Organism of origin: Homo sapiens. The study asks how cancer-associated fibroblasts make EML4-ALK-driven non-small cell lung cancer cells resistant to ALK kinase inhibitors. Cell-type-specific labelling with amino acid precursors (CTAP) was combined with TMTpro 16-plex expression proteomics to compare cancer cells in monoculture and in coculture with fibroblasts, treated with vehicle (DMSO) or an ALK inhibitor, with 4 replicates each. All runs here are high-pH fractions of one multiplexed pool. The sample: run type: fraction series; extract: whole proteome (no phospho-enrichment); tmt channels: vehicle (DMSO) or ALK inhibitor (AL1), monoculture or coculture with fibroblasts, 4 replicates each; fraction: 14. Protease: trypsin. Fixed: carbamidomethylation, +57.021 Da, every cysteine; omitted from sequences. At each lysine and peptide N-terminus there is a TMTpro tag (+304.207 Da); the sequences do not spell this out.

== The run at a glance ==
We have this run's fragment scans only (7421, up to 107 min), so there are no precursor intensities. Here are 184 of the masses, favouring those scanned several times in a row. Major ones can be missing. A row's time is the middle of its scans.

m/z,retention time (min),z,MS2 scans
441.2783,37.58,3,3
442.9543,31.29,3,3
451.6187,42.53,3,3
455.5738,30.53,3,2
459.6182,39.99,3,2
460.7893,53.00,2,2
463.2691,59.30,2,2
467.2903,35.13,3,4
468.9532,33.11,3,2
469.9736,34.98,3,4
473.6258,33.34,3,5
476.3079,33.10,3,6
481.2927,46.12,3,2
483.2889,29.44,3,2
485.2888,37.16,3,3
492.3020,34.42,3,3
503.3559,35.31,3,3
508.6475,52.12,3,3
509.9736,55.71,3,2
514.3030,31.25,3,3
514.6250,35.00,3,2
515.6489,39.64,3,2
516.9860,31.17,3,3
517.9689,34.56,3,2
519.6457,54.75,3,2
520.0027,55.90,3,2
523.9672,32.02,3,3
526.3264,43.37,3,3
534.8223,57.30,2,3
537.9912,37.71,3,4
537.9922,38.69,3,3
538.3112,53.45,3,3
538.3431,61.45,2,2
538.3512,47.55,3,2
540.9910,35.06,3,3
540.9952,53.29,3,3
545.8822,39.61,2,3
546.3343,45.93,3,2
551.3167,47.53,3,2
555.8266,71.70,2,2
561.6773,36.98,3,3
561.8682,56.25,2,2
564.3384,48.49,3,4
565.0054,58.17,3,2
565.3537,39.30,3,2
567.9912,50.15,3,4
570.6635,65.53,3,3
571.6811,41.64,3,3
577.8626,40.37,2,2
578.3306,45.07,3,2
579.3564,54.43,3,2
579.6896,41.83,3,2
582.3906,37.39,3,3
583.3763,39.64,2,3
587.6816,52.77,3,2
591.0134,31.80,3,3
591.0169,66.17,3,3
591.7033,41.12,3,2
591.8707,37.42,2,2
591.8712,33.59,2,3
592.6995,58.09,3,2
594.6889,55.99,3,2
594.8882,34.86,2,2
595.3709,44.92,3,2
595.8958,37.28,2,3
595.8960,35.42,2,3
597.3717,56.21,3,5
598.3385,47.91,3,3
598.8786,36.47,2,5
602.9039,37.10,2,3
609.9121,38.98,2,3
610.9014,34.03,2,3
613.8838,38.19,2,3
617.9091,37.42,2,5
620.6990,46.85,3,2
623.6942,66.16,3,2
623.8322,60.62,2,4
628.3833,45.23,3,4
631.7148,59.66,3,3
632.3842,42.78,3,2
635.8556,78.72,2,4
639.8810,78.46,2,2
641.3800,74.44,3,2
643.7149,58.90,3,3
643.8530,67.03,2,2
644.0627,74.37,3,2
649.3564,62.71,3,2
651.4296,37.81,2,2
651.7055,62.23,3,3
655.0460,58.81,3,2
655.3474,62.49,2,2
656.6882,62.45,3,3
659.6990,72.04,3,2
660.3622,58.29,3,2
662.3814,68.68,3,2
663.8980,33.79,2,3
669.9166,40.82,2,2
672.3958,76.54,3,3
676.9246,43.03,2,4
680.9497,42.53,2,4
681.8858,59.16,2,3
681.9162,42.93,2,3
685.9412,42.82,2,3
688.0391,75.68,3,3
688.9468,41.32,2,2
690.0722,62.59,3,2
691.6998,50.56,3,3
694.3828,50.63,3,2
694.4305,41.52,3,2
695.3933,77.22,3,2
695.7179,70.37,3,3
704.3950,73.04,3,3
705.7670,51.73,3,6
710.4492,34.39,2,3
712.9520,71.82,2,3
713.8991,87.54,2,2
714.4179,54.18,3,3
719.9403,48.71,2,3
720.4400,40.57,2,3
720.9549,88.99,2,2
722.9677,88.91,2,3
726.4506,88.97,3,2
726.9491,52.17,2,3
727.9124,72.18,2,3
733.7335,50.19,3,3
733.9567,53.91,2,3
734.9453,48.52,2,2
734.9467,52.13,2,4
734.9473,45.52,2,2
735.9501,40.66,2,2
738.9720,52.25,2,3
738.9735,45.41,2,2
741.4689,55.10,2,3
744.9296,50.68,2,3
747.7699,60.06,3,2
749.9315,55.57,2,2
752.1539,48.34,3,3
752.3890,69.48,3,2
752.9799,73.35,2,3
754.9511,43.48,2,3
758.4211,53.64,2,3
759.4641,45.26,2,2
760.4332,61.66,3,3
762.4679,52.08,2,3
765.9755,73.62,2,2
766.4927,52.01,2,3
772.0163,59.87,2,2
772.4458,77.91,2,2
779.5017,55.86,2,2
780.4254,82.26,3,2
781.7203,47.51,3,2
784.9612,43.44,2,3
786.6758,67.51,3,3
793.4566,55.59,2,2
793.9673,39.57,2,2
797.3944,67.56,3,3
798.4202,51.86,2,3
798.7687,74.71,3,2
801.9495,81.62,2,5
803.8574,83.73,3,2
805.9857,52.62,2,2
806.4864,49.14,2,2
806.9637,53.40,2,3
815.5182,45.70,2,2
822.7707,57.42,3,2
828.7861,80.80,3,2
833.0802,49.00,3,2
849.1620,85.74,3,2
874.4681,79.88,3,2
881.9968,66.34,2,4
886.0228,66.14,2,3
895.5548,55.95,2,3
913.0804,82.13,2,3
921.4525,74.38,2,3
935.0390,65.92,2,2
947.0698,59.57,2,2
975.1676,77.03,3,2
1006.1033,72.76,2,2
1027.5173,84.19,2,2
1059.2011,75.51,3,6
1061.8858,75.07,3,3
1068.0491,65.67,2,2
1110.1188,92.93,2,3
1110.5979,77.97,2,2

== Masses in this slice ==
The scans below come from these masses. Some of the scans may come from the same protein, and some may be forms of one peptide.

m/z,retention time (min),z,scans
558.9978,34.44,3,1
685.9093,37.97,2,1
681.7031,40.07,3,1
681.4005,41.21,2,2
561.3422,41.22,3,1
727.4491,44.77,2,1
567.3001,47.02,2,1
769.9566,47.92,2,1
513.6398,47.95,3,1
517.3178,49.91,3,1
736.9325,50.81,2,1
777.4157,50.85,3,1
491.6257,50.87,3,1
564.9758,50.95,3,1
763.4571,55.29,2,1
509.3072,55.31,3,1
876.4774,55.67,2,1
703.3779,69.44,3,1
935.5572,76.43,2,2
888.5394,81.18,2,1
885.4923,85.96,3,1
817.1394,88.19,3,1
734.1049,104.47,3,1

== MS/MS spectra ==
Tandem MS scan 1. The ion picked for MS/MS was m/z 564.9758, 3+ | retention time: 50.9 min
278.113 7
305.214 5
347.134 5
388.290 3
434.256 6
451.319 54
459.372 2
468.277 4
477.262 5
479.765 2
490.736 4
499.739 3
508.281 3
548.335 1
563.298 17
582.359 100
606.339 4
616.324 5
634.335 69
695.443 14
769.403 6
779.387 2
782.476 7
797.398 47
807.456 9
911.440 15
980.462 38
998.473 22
Proposed peptide: EEAYNSLMK [near certain]
Marked peaks:
| m/z | ion |
|---|---|
| 451.319 | y1 |
| 582.359 | y2 |
| 695.443 | y3 |
| 782.476 | y4 |
| 434.256 | b1 |
| 563.298 | b2 |
| 634.335 | b3 |
| 797.398 | b4 |
| 911.440 | b5 |
| 998.473 | b6 |
| 616.324 | b3-H2O |
| 779.387 | b4-H2O |
| 980.462 | b6-H2O |
| 606.339 | a3 |
| 769.403 | a4 |
| 278.113 | int(YN) |
| 305.214 | cleaved tag |

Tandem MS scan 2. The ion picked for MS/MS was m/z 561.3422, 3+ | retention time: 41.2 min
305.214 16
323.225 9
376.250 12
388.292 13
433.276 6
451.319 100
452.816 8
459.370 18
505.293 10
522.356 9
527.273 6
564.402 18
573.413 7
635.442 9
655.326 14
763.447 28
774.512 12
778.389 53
Proposed peptide: AEGSEIRLAK [near certain]
Marked peaks:
| m/z | ion |
|---|---|
| 451.319 | y1 |
| 522.356 | y2 |
| 635.442 | y3 |
| 452.816 | y5^2 |
| 376.250 | b1 |
| 505.293 | b2 |
| 778.389 | b5 |
| 774.512 | y4-NH3 |
| 305.214 | cleaved tag |

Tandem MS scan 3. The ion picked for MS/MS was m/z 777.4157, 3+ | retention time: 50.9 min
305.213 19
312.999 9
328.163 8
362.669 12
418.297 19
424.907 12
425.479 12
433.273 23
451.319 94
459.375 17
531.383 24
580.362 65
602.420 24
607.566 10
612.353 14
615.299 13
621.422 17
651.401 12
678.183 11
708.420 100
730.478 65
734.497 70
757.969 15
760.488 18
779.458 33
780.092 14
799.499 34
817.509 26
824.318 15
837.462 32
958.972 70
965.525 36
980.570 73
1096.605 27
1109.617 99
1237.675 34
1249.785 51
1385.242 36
Proposed peptide: LLAQSYEQQQEQEK [very likely]
Marked peaks:
| m/z | ion |
|---|---|
| 451.319 | y1 |
| 580.362 | y2 |
| 708.420 | y3 |
| 837.462 | y4 |
| 965.525 | y5 |
| 418.297 | b1 |
| 531.383 | b2 |
| 602.420 | b3 |
| 730.478 | b4 |
| 817.509 | b5 |
| 980.570 | b6 |
| 1109.617 | b7 |
| 1237.675 | b8 |
| 799.499 | b5-H2O |
| 305.213 | cleaved tag |

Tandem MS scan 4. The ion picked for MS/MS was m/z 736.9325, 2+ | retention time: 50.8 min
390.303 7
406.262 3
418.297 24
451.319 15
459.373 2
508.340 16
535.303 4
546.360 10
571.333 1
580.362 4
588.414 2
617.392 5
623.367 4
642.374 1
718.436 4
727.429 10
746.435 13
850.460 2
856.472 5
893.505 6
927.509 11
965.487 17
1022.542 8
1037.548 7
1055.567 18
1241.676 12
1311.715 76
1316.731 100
Proposed peptide: IQAEFEK [near certain]
Marked peaks:
| m/z | ion |
|---|---|
| 451.319 | y1 |
| 580.362 | y2 |
| 727.429 | y3 |
| 856.472 | y4 |
| 927.509 | y5 |
| 1055.567 | y6 |
| 418.297 | b1 |
| 546.360 | b2 |
| 617.392 | b3 |
| 746.435 | b4 |
| 893.505 | b5 |
| 1022.542 | b6 |
| 1037.548 | y6-H2O |
| 390.303 | a1 |
| 718.436 | a4 |

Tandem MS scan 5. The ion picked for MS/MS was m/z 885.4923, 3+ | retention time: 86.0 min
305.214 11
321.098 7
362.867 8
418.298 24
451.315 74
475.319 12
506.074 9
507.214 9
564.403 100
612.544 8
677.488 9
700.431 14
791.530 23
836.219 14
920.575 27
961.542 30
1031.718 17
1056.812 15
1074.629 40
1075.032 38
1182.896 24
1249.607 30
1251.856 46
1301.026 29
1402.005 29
Proposed peptide: LGPQNFIDETSDIENLLK [near certain]
Marked peaks:
| m/z | ion |
|---|---|
| 451.315 | y1 |
| 564.403 | y2 |
| 677.488 | y3 |
| 791.530 | y4 |
| 920.575 | y5 |
| 418.298 | b1 |
| 475.319 | b2 |
| 700.431 | b4 |
| 961.542 | b6 |
| 1074.629 | b7 |
| 305.214 | cleaved tag |

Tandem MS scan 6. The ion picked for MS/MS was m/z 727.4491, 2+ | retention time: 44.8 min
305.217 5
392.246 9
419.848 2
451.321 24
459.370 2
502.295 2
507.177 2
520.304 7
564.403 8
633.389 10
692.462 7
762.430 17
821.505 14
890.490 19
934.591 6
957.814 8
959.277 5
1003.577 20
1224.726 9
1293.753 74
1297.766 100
Proposed peptide: SQIEQLK [near certain]
Marked peaks:
| m/z | ion |
|---|---|
| 451.321 | y1 |
| 564.403 | y2 |
| 692.462 | y3 |
| 821.505 | y4 |
| 934.591 | y5 |
| 392.246 | b1 |
| 520.304 | b2 |
| 633.389 | b3 |
| 762.430 | b4 |
| 890.490 | b5 |
| 1003.577 | b6 |
| 502.295 | b2-H2O |
| 305.217 | cleaved tag |

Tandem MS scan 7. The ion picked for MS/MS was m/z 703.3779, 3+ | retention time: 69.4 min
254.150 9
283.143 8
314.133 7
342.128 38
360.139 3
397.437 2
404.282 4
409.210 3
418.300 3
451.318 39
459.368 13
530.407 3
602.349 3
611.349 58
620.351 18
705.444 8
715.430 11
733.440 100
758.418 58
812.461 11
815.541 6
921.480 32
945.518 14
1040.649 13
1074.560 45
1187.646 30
Proposed peptide: VESLPDELYFCK [near certain]
Marked peaks:
| m/z | ion |
|---|---|
| 451.318 | y1 |
| 611.349 | y2 |
| 758.418 | y3 |
| 921.480 | y4 |
| 404.282 | b1 |
| 620.351 | b3 |
| 733.440 | b4 |
| 945.518 | b6 |
| 1074.560 | b7 |
| 1187.646 | b8 |
| 602.349 | b3-H2O |
| 715.430 | b4-H2O |
| 705.444 | a4 |
| 342.128 | int(PDE) |

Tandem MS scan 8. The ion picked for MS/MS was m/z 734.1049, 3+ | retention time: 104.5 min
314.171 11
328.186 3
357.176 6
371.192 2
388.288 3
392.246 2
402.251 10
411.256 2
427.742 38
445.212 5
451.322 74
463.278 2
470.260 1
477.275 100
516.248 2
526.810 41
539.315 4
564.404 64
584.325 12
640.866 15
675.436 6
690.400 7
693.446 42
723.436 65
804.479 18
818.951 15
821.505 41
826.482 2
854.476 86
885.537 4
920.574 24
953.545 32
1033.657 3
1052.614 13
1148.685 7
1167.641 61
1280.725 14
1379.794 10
Proposed peptide: SFLAMVVDIVQELK [near certain]
Marked peaks:
| m/z | ion |
|---|---|
| 451.322 | y1 |
| 564.404 | y2 |
| 693.446 | y3 |
| 821.505 | y4 |
| 411.256 | y4^2 |
| 920.574 | y5 |
| 1033.657 | y6 |
| 1148.685 | y7 |
| 392.246 | b1 |
| 539.315 | b2 |
| 723.436 | b4 |
| 854.476 | b5 |
| 953.545 | b6 |
| 1052.614 | b7 |
| 1167.641 | b8 |
| 1280.725 | b9 |
| 1379.794 | b10 |
| 675.436 | y3-H2O |
| 804.479 | y4-NH3 |
| 402.251 | y4-H2O^2 |
| 826.482 | a5 |
| 314.171 | int(VVD) |
| 328.186 | int(VDI) |
| 357.176 | int(VQE) |
| 371.192 | int(QEL) |
| 445.212 | int(MVVD) |
| 470.260 | int(IVQE) |

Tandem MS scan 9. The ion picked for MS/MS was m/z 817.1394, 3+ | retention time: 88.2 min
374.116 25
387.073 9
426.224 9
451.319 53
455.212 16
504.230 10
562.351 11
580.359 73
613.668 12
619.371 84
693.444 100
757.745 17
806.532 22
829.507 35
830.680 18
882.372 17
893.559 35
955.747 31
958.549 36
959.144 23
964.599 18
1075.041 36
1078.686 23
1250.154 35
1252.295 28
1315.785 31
Proposed peptide: SLNPIEDEAVIASLLEK [near certain]
Marked peaks:
| m/z | ion |
|---|---|
| 451.319 | y1 |
| 580.359 | y2 |
| 693.444 | y3 |
| 806.532 | y4 |
| 893.559 | y5 |
| 964.599 | y6 |
| 619.371 | b3 |
| 829.507 | b5 |
| 958.549 | b6 |
| 562.351 | y2-H2O |
| 374.116 | int(EDE) |
| 455.212 | int(PIED) |

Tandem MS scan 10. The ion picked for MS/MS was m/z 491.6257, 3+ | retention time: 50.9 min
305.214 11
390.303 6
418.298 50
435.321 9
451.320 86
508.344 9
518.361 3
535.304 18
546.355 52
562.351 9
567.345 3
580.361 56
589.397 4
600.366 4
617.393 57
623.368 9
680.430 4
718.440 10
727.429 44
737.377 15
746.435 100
Same neutral mass as scan 4, in a different charge state and at about the same time. The peaks in common include that scan's b1, b2, b3, b4, y1, y2 and y3.
Proposed peptide: IQAEFEK [near certain]
Marked peaks:
| m/z | ion |
|---|---|
| 451.320 | y1 |
| 580.361 | y2 |
| 727.429 | y3 |
| 418.298 | b1 |
| 546.355 | b2 |
| 617.393 | b3 |
| 746.435 | b4 |
| 562.351 | y2-H2O |
| 600.366 | b3-NH3 |
| 390.303 | a1 |
| 518.361 | a2 |
| 589.397 | a3 |
| 718.440 | a4 |
| 305.214 | cleaved tag |

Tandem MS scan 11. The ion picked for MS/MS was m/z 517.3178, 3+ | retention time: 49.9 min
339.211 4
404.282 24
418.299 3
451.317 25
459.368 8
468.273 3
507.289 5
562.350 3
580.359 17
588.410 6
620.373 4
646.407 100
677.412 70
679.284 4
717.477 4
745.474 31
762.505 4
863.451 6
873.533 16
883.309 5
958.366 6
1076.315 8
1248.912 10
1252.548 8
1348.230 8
Proposed peptide: VLEVQPEK [near certain]
Marked peaks:
| m/z | ion |
|---|---|
| 451.317 | y1 |
| 580.359 | y2 |
| 677.412 | y3 |
| 339.211 | y3^2 |
| 404.282 | b1 |
| 646.407 | b3 |
| 745.474 | b4 |
| 873.533 | b5 |
| 562.350 | y2-H2O |
| 717.477 | a4 |

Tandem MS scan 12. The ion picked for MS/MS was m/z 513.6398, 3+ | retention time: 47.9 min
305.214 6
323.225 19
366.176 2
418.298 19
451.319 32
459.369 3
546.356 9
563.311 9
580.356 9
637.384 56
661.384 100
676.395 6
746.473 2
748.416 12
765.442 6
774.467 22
Proposed peptide: LQDLQGEK [near certain]
Marked peaks:
| m/z | ion |
|---|---|
| 451.319 | y1 |
| 580.356 | y2 |
| 637.384 | y3 |
| 765.442 | y4 |
| 418.298 | b1 |
| 546.356 | b2 |
| 661.384 | b3 |
| 774.467 | b4 |
| 748.416 | y4-NH3 |
| 746.473 | a4 |
| 305.214 | cleaved tag |

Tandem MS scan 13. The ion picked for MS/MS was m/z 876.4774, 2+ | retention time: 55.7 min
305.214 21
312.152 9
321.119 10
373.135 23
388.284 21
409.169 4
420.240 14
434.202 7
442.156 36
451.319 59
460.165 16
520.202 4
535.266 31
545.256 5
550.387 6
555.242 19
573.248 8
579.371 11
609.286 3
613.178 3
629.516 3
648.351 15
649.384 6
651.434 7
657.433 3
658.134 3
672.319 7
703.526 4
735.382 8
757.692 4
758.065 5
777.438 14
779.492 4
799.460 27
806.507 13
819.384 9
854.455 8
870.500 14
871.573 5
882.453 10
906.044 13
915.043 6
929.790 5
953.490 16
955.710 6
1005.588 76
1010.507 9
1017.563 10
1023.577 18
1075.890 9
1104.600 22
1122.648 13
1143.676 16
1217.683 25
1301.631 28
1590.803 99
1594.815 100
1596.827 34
Proposed peptide: DDLSFAGYQK [near certain]
Marked peaks:
| m/z | ion |
|---|---|
| 451.319 | y1 |
| 579.371 | y2 |
| 799.460 | y4 |
| 870.500 | y5 |
| 1017.563 | y6 |
| 1104.600 | y7 |
| 1217.683 | y8 |
| 420.240 | b1 |
| 535.266 | b2 |
| 648.351 | b3 |
| 735.382 | b4 |
| 882.453 | b5 |
| 953.490 | b6 |
| 1010.507 | b7 |
| 1301.631 | b9 |
| 854.455 | a5 |
| 305.214 | cleaved tag |

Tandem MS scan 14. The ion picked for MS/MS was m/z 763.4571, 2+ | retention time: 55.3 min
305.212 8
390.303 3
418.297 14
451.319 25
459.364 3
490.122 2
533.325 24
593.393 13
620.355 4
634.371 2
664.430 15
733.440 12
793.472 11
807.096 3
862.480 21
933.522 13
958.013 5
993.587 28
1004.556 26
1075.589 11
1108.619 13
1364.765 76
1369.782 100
Proposed peptide: LDSLEAAAK [near certain]
Marked peaks:
| m/z | ion |
|---|---|
| 451.319 | y1 |
| 593.393 | y3 |
| 664.430 | y4 |
| 793.472 | y5 |
| 993.587 | y7 |
| 1108.619 | y8 |
| 418.297 | b1 |
| 533.325 | b2 |
| 620.355 | b3 |
| 733.440 | b4 |
| 862.480 | b5 |
| 933.522 | b6 |
| 1004.556 | b7 |
| 1075.589 | b8 |
| 390.303 | a1 |
| 305.212 | cleaved tag |

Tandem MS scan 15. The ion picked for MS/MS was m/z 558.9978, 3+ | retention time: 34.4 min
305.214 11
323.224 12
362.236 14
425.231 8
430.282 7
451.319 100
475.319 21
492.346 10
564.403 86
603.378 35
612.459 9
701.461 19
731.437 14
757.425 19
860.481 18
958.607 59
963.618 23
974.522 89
Proposed peptide: GLQQENHLK [near certain]
Marked peaks:
| m/z | ion |
|---|---|
| 451.319 | y1 |
| 564.403 | y2 |
| 701.461 | y3 |
| 362.236 | b1 |
| 475.319 | b2 |
| 603.378 | b3 |
| 731.437 | b4 |
| 860.481 | b5 |
| 974.522 | b6 |
| 305.214 | cleaved tag |

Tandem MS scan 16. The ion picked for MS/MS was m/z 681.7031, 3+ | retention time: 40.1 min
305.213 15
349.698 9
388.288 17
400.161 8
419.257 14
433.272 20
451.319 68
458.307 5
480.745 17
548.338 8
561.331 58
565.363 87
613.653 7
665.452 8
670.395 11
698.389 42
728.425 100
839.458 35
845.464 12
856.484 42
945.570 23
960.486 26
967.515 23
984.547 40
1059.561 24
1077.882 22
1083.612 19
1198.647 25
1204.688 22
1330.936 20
Proposed peptide: QQHFDVQQYNK [near certain]
Marked peaks:
| m/z | ion |
|---|---|
| 451.319 | y1 |
| 565.363 | y2 |
| 728.425 | y3 |
| 856.484 | y4 |
| 984.547 | y5 |
| 1083.612 | y6 |
| 1198.647 | y7 |
| 433.272 | b1 |
| 561.331 | b2 |
| 698.389 | b3 |
| 349.698 | b3^2 |
| 845.464 | b4 |
| 960.486 | b5 |
| 480.745 | b5^2 |
| 1059.561 | b6 |
| 548.338 | y2-NH3 |
| 839.458 | y4-NH3 |
| 967.515 | y5-NH3 |
| 670.395 | a3 |
| 400.161 | int(HFD) |
| 305.213 | cleaved tag |

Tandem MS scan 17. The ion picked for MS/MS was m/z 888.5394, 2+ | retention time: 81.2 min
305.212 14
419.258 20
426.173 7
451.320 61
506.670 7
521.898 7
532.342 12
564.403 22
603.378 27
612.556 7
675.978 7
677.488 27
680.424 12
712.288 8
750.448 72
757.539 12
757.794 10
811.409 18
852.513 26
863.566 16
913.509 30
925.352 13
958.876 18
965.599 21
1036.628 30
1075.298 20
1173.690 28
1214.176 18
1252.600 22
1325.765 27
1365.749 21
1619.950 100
Proposed peptide: NLAFYWILK [near certain]
Marked peaks:
| m/z | ion |
|---|---|
| 451.320 | y1 |
| 564.403 | y2 |
| 677.488 | y3 |
| 863.566 | y4 |
| 1173.690 | y6 |
| 419.258 | b1 |
| 532.342 | b2 |
| 603.378 | b3 |
| 750.448 | b4 |
| 913.509 | b5 |
| 1325.765 | b8 |
| 305.212 | cleaved tag |

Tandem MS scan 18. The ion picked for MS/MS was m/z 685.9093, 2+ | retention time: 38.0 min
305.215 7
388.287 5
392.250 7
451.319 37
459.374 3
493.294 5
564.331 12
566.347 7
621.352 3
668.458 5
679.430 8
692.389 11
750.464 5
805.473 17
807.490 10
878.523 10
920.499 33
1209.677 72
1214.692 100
Proposed peptide: STAGALDK [near certain]
Marked peaks:
| m/z | ion |
|---|---|
| 451.319 | y1 |
| 566.347 | y2 |
| 679.430 | y3 |
| 750.464 | y4 |
| 807.490 | y5 |
| 878.523 | y6 |
| 392.250 | b1 |
| 493.294 | b2 |
| 564.331 | b3 |
| 621.352 | b4 |
| 692.389 | b5 |
| 805.473 | b6 |
| 920.499 | b7 |
| 305.215 | cleaved tag |

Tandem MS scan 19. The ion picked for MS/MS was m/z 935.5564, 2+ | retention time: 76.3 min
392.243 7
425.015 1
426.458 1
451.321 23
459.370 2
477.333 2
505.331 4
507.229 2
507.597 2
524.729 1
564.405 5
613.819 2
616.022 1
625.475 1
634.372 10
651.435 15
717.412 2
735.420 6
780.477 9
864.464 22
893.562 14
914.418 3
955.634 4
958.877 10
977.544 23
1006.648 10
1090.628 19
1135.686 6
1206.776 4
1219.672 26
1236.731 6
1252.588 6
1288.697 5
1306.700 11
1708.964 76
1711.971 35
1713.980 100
Proposed peptide: SLETEILESLK [near certain]
Marked peaks:
| m/z | ion |
|---|---|
| 451.321 | y1 |
| 564.405 | y2 |
| 651.435 | y3 |
| 780.477 | y4 |
| 893.562 | y5 |
| 1006.648 | y6 |
| 1135.686 | y7 |
| 1236.731 | y8 |
| 392.243 | b1 |
| 505.331 | b2 |
| 634.372 | b3 |
| 735.420 | b4 |
| 864.464 | b5 |
| 977.544 | b6 |
| 1090.628 | b7 |
| 1219.672 | b8 |
| 1306.700 | b9 |
| 717.412 | b4-H2O |
| 1288.697 | b9-H2O |
| 477.333 | a2 |

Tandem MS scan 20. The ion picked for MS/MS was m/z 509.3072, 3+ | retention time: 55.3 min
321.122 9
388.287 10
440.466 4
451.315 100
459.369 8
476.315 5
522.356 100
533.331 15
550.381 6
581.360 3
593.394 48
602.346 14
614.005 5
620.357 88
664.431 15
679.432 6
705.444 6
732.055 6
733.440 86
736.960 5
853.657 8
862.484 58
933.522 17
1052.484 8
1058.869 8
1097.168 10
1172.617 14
Same neutral mass as scan 14, at another charge and at about the same time. The peaks in common include scan 14's b2, b3, b4, b5, b6, y1, y3 and y4.
Proposed peptide: LDSLEAAAK [near certain]
Marked peaks:
| m/z | ion |
|---|---|
| 451.315 | y1 |
| 522.356 | y2 |
| 593.394 | y3 |
| 664.431 | y4 |
| 533.331 | b2 |
| 620.357 | b3 |
| 733.440 | b4 |
| 862.484 | b5 |
| 933.522 | b6 |
| 602.346 | b3-H2O |
| 705.444 | a4 |

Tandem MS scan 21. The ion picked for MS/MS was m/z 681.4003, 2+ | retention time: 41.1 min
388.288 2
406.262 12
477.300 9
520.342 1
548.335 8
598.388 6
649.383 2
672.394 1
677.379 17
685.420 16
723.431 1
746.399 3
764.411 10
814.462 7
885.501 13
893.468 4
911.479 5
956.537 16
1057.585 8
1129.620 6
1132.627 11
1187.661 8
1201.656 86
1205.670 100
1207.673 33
Proposed peptide: TAAESFK [near certain]
Marked peaks:
| m/z | ion |
|---|---|
| 598.388 | y2 |
| 685.420 | y3 |
| 814.462 | y4 |
| 885.501 | y5 |
| 956.537 | y6 |
| 406.262 | b1 |
| 477.300 | b2 |
| 548.335 | b3 |
| 677.379 | b4 |
| 764.411 | b5 |
| 911.479 | b6 |
| 746.399 | b5-H2O |
| 893.468 | b6-H2O |
| 520.342 | a3 |
| 649.383 | a4 |
| 672.394 | precursor-H2O^2 |

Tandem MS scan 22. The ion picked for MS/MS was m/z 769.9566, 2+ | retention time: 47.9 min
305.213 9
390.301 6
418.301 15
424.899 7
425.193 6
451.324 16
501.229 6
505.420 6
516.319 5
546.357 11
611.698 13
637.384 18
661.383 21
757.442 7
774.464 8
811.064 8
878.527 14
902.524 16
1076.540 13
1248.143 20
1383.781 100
Same neutral mass as scan 12, at another charge and at about the same time. The peaks in common include scan 12's b1, b2, b3, b4, y1 and y3.
Proposed peptide: LQDLQGEK [near certain]
Marked peaks:
| m/z | ion |
|---|---|
| 451.324 | y1 |
| 637.384 | y3 |
| 878.527 | y5 |
| 418.301 | b1 |
| 546.357 | b2 |
| 661.383 | b3 |
| 774.464 | b4 |
| 902.524 | b5 |
| 757.442 | b4-NH3 |
| 390.301 | a1 |
| 305.213 | cleaved tag |

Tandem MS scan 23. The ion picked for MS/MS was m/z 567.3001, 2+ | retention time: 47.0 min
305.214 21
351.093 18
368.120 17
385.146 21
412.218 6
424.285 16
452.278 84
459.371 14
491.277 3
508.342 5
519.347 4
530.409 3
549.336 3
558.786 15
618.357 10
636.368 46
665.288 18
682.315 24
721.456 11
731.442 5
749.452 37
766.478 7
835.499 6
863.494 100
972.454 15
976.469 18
Proposed peptide: FPSINHD [very likely]
Marked peaks:
| m/z | ion |
|---|---|
| 385.146 | y3 |
| 682.315 | y6 |
| 452.278 | b1 |
| 549.336 | b2 |
| 636.368 | b3 |
| 749.452 | b4 |
| 863.494 | b5 |
| 368.120 | y3-NH3 |
| 665.288 | y6-NH3 |
| 618.357 | b3-H2O |
| 731.442 | b4-H2O |
| 424.285 | a1 |
| 721.456 | a4 |
| 835.499 | a5 |
| 558.786 | precursor-NH3^2 |
| 412.218 | int(PSIN) |
| 305.214 | cleaved tag |

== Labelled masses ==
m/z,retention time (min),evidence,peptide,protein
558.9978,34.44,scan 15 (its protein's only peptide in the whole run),GLQQENHLK,UBASH3B (rests on one peptide)
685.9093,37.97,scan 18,STAGALDK,LRRC8C
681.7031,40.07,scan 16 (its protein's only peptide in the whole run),QQHFDVQQYNK,MCUB (rests on one peptide)
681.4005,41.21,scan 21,TAAESFK,P4HB
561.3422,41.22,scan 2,AEGSEIRLAK,P4HB
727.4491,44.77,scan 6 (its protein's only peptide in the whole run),SQIEQLK,KTN1 (rests on one peptide)
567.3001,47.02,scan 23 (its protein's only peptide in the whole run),FPSINHD,CTPS1 (rests on one peptide)
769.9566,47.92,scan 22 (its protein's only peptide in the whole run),LQDLQGEK,DIAPH1 (rests on one peptide)
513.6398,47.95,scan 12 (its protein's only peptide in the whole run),LQDLQGEK,DIAPH1 (rests on one peptide)
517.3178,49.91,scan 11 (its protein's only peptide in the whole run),VLEVQPEK,PUM3 (rests on one peptide)
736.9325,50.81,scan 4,IQAEFEK,SF3A3
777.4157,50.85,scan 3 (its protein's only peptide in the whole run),LLAQSYEQQQEQEK,AMOTL2 (rests on one peptide)
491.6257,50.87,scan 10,IQAEFEK,SF3A3
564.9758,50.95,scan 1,EEAYNSLMK,LRPPRC
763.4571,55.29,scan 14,LDSLEAAAK,MYLK
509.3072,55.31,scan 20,LDSLEAAAK,MYLK
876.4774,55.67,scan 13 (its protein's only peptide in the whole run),DDLSFAGYQK,TWF2 (rests on one peptide)
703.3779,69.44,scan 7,VESLPDELYFCK,LRRC8C
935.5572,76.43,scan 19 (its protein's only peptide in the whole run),SLETEILESLK,NES (rests on one peptide)
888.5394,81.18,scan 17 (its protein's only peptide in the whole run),NLAFYWILK,SCPEP1 (rests on one peptide)
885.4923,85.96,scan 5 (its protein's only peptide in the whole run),LGPQNFIDETSDIENLLK,BMS1 (rests on one peptide)
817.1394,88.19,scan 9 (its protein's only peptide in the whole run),SLNPIEDEAVIASLLEK,NSUN2 (rests on one peptide)
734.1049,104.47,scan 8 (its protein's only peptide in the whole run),SFLAMVVDIVQELK,PDXK (rests on one peptide)

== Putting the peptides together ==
- Scans 2 and 21: 2 peptides of Protein disulfide-isomerase (P4HB, P07237). These scans cover residues 72-81 and 277-283 of its 508 residues.
- Scans 7 and 18: 2 peptides of Volume-regulated anion channel subunit LRRC8C (LRRC8C, Q8TDW0). These scans cover residues 225-232 and 718-729 of its 803 residues.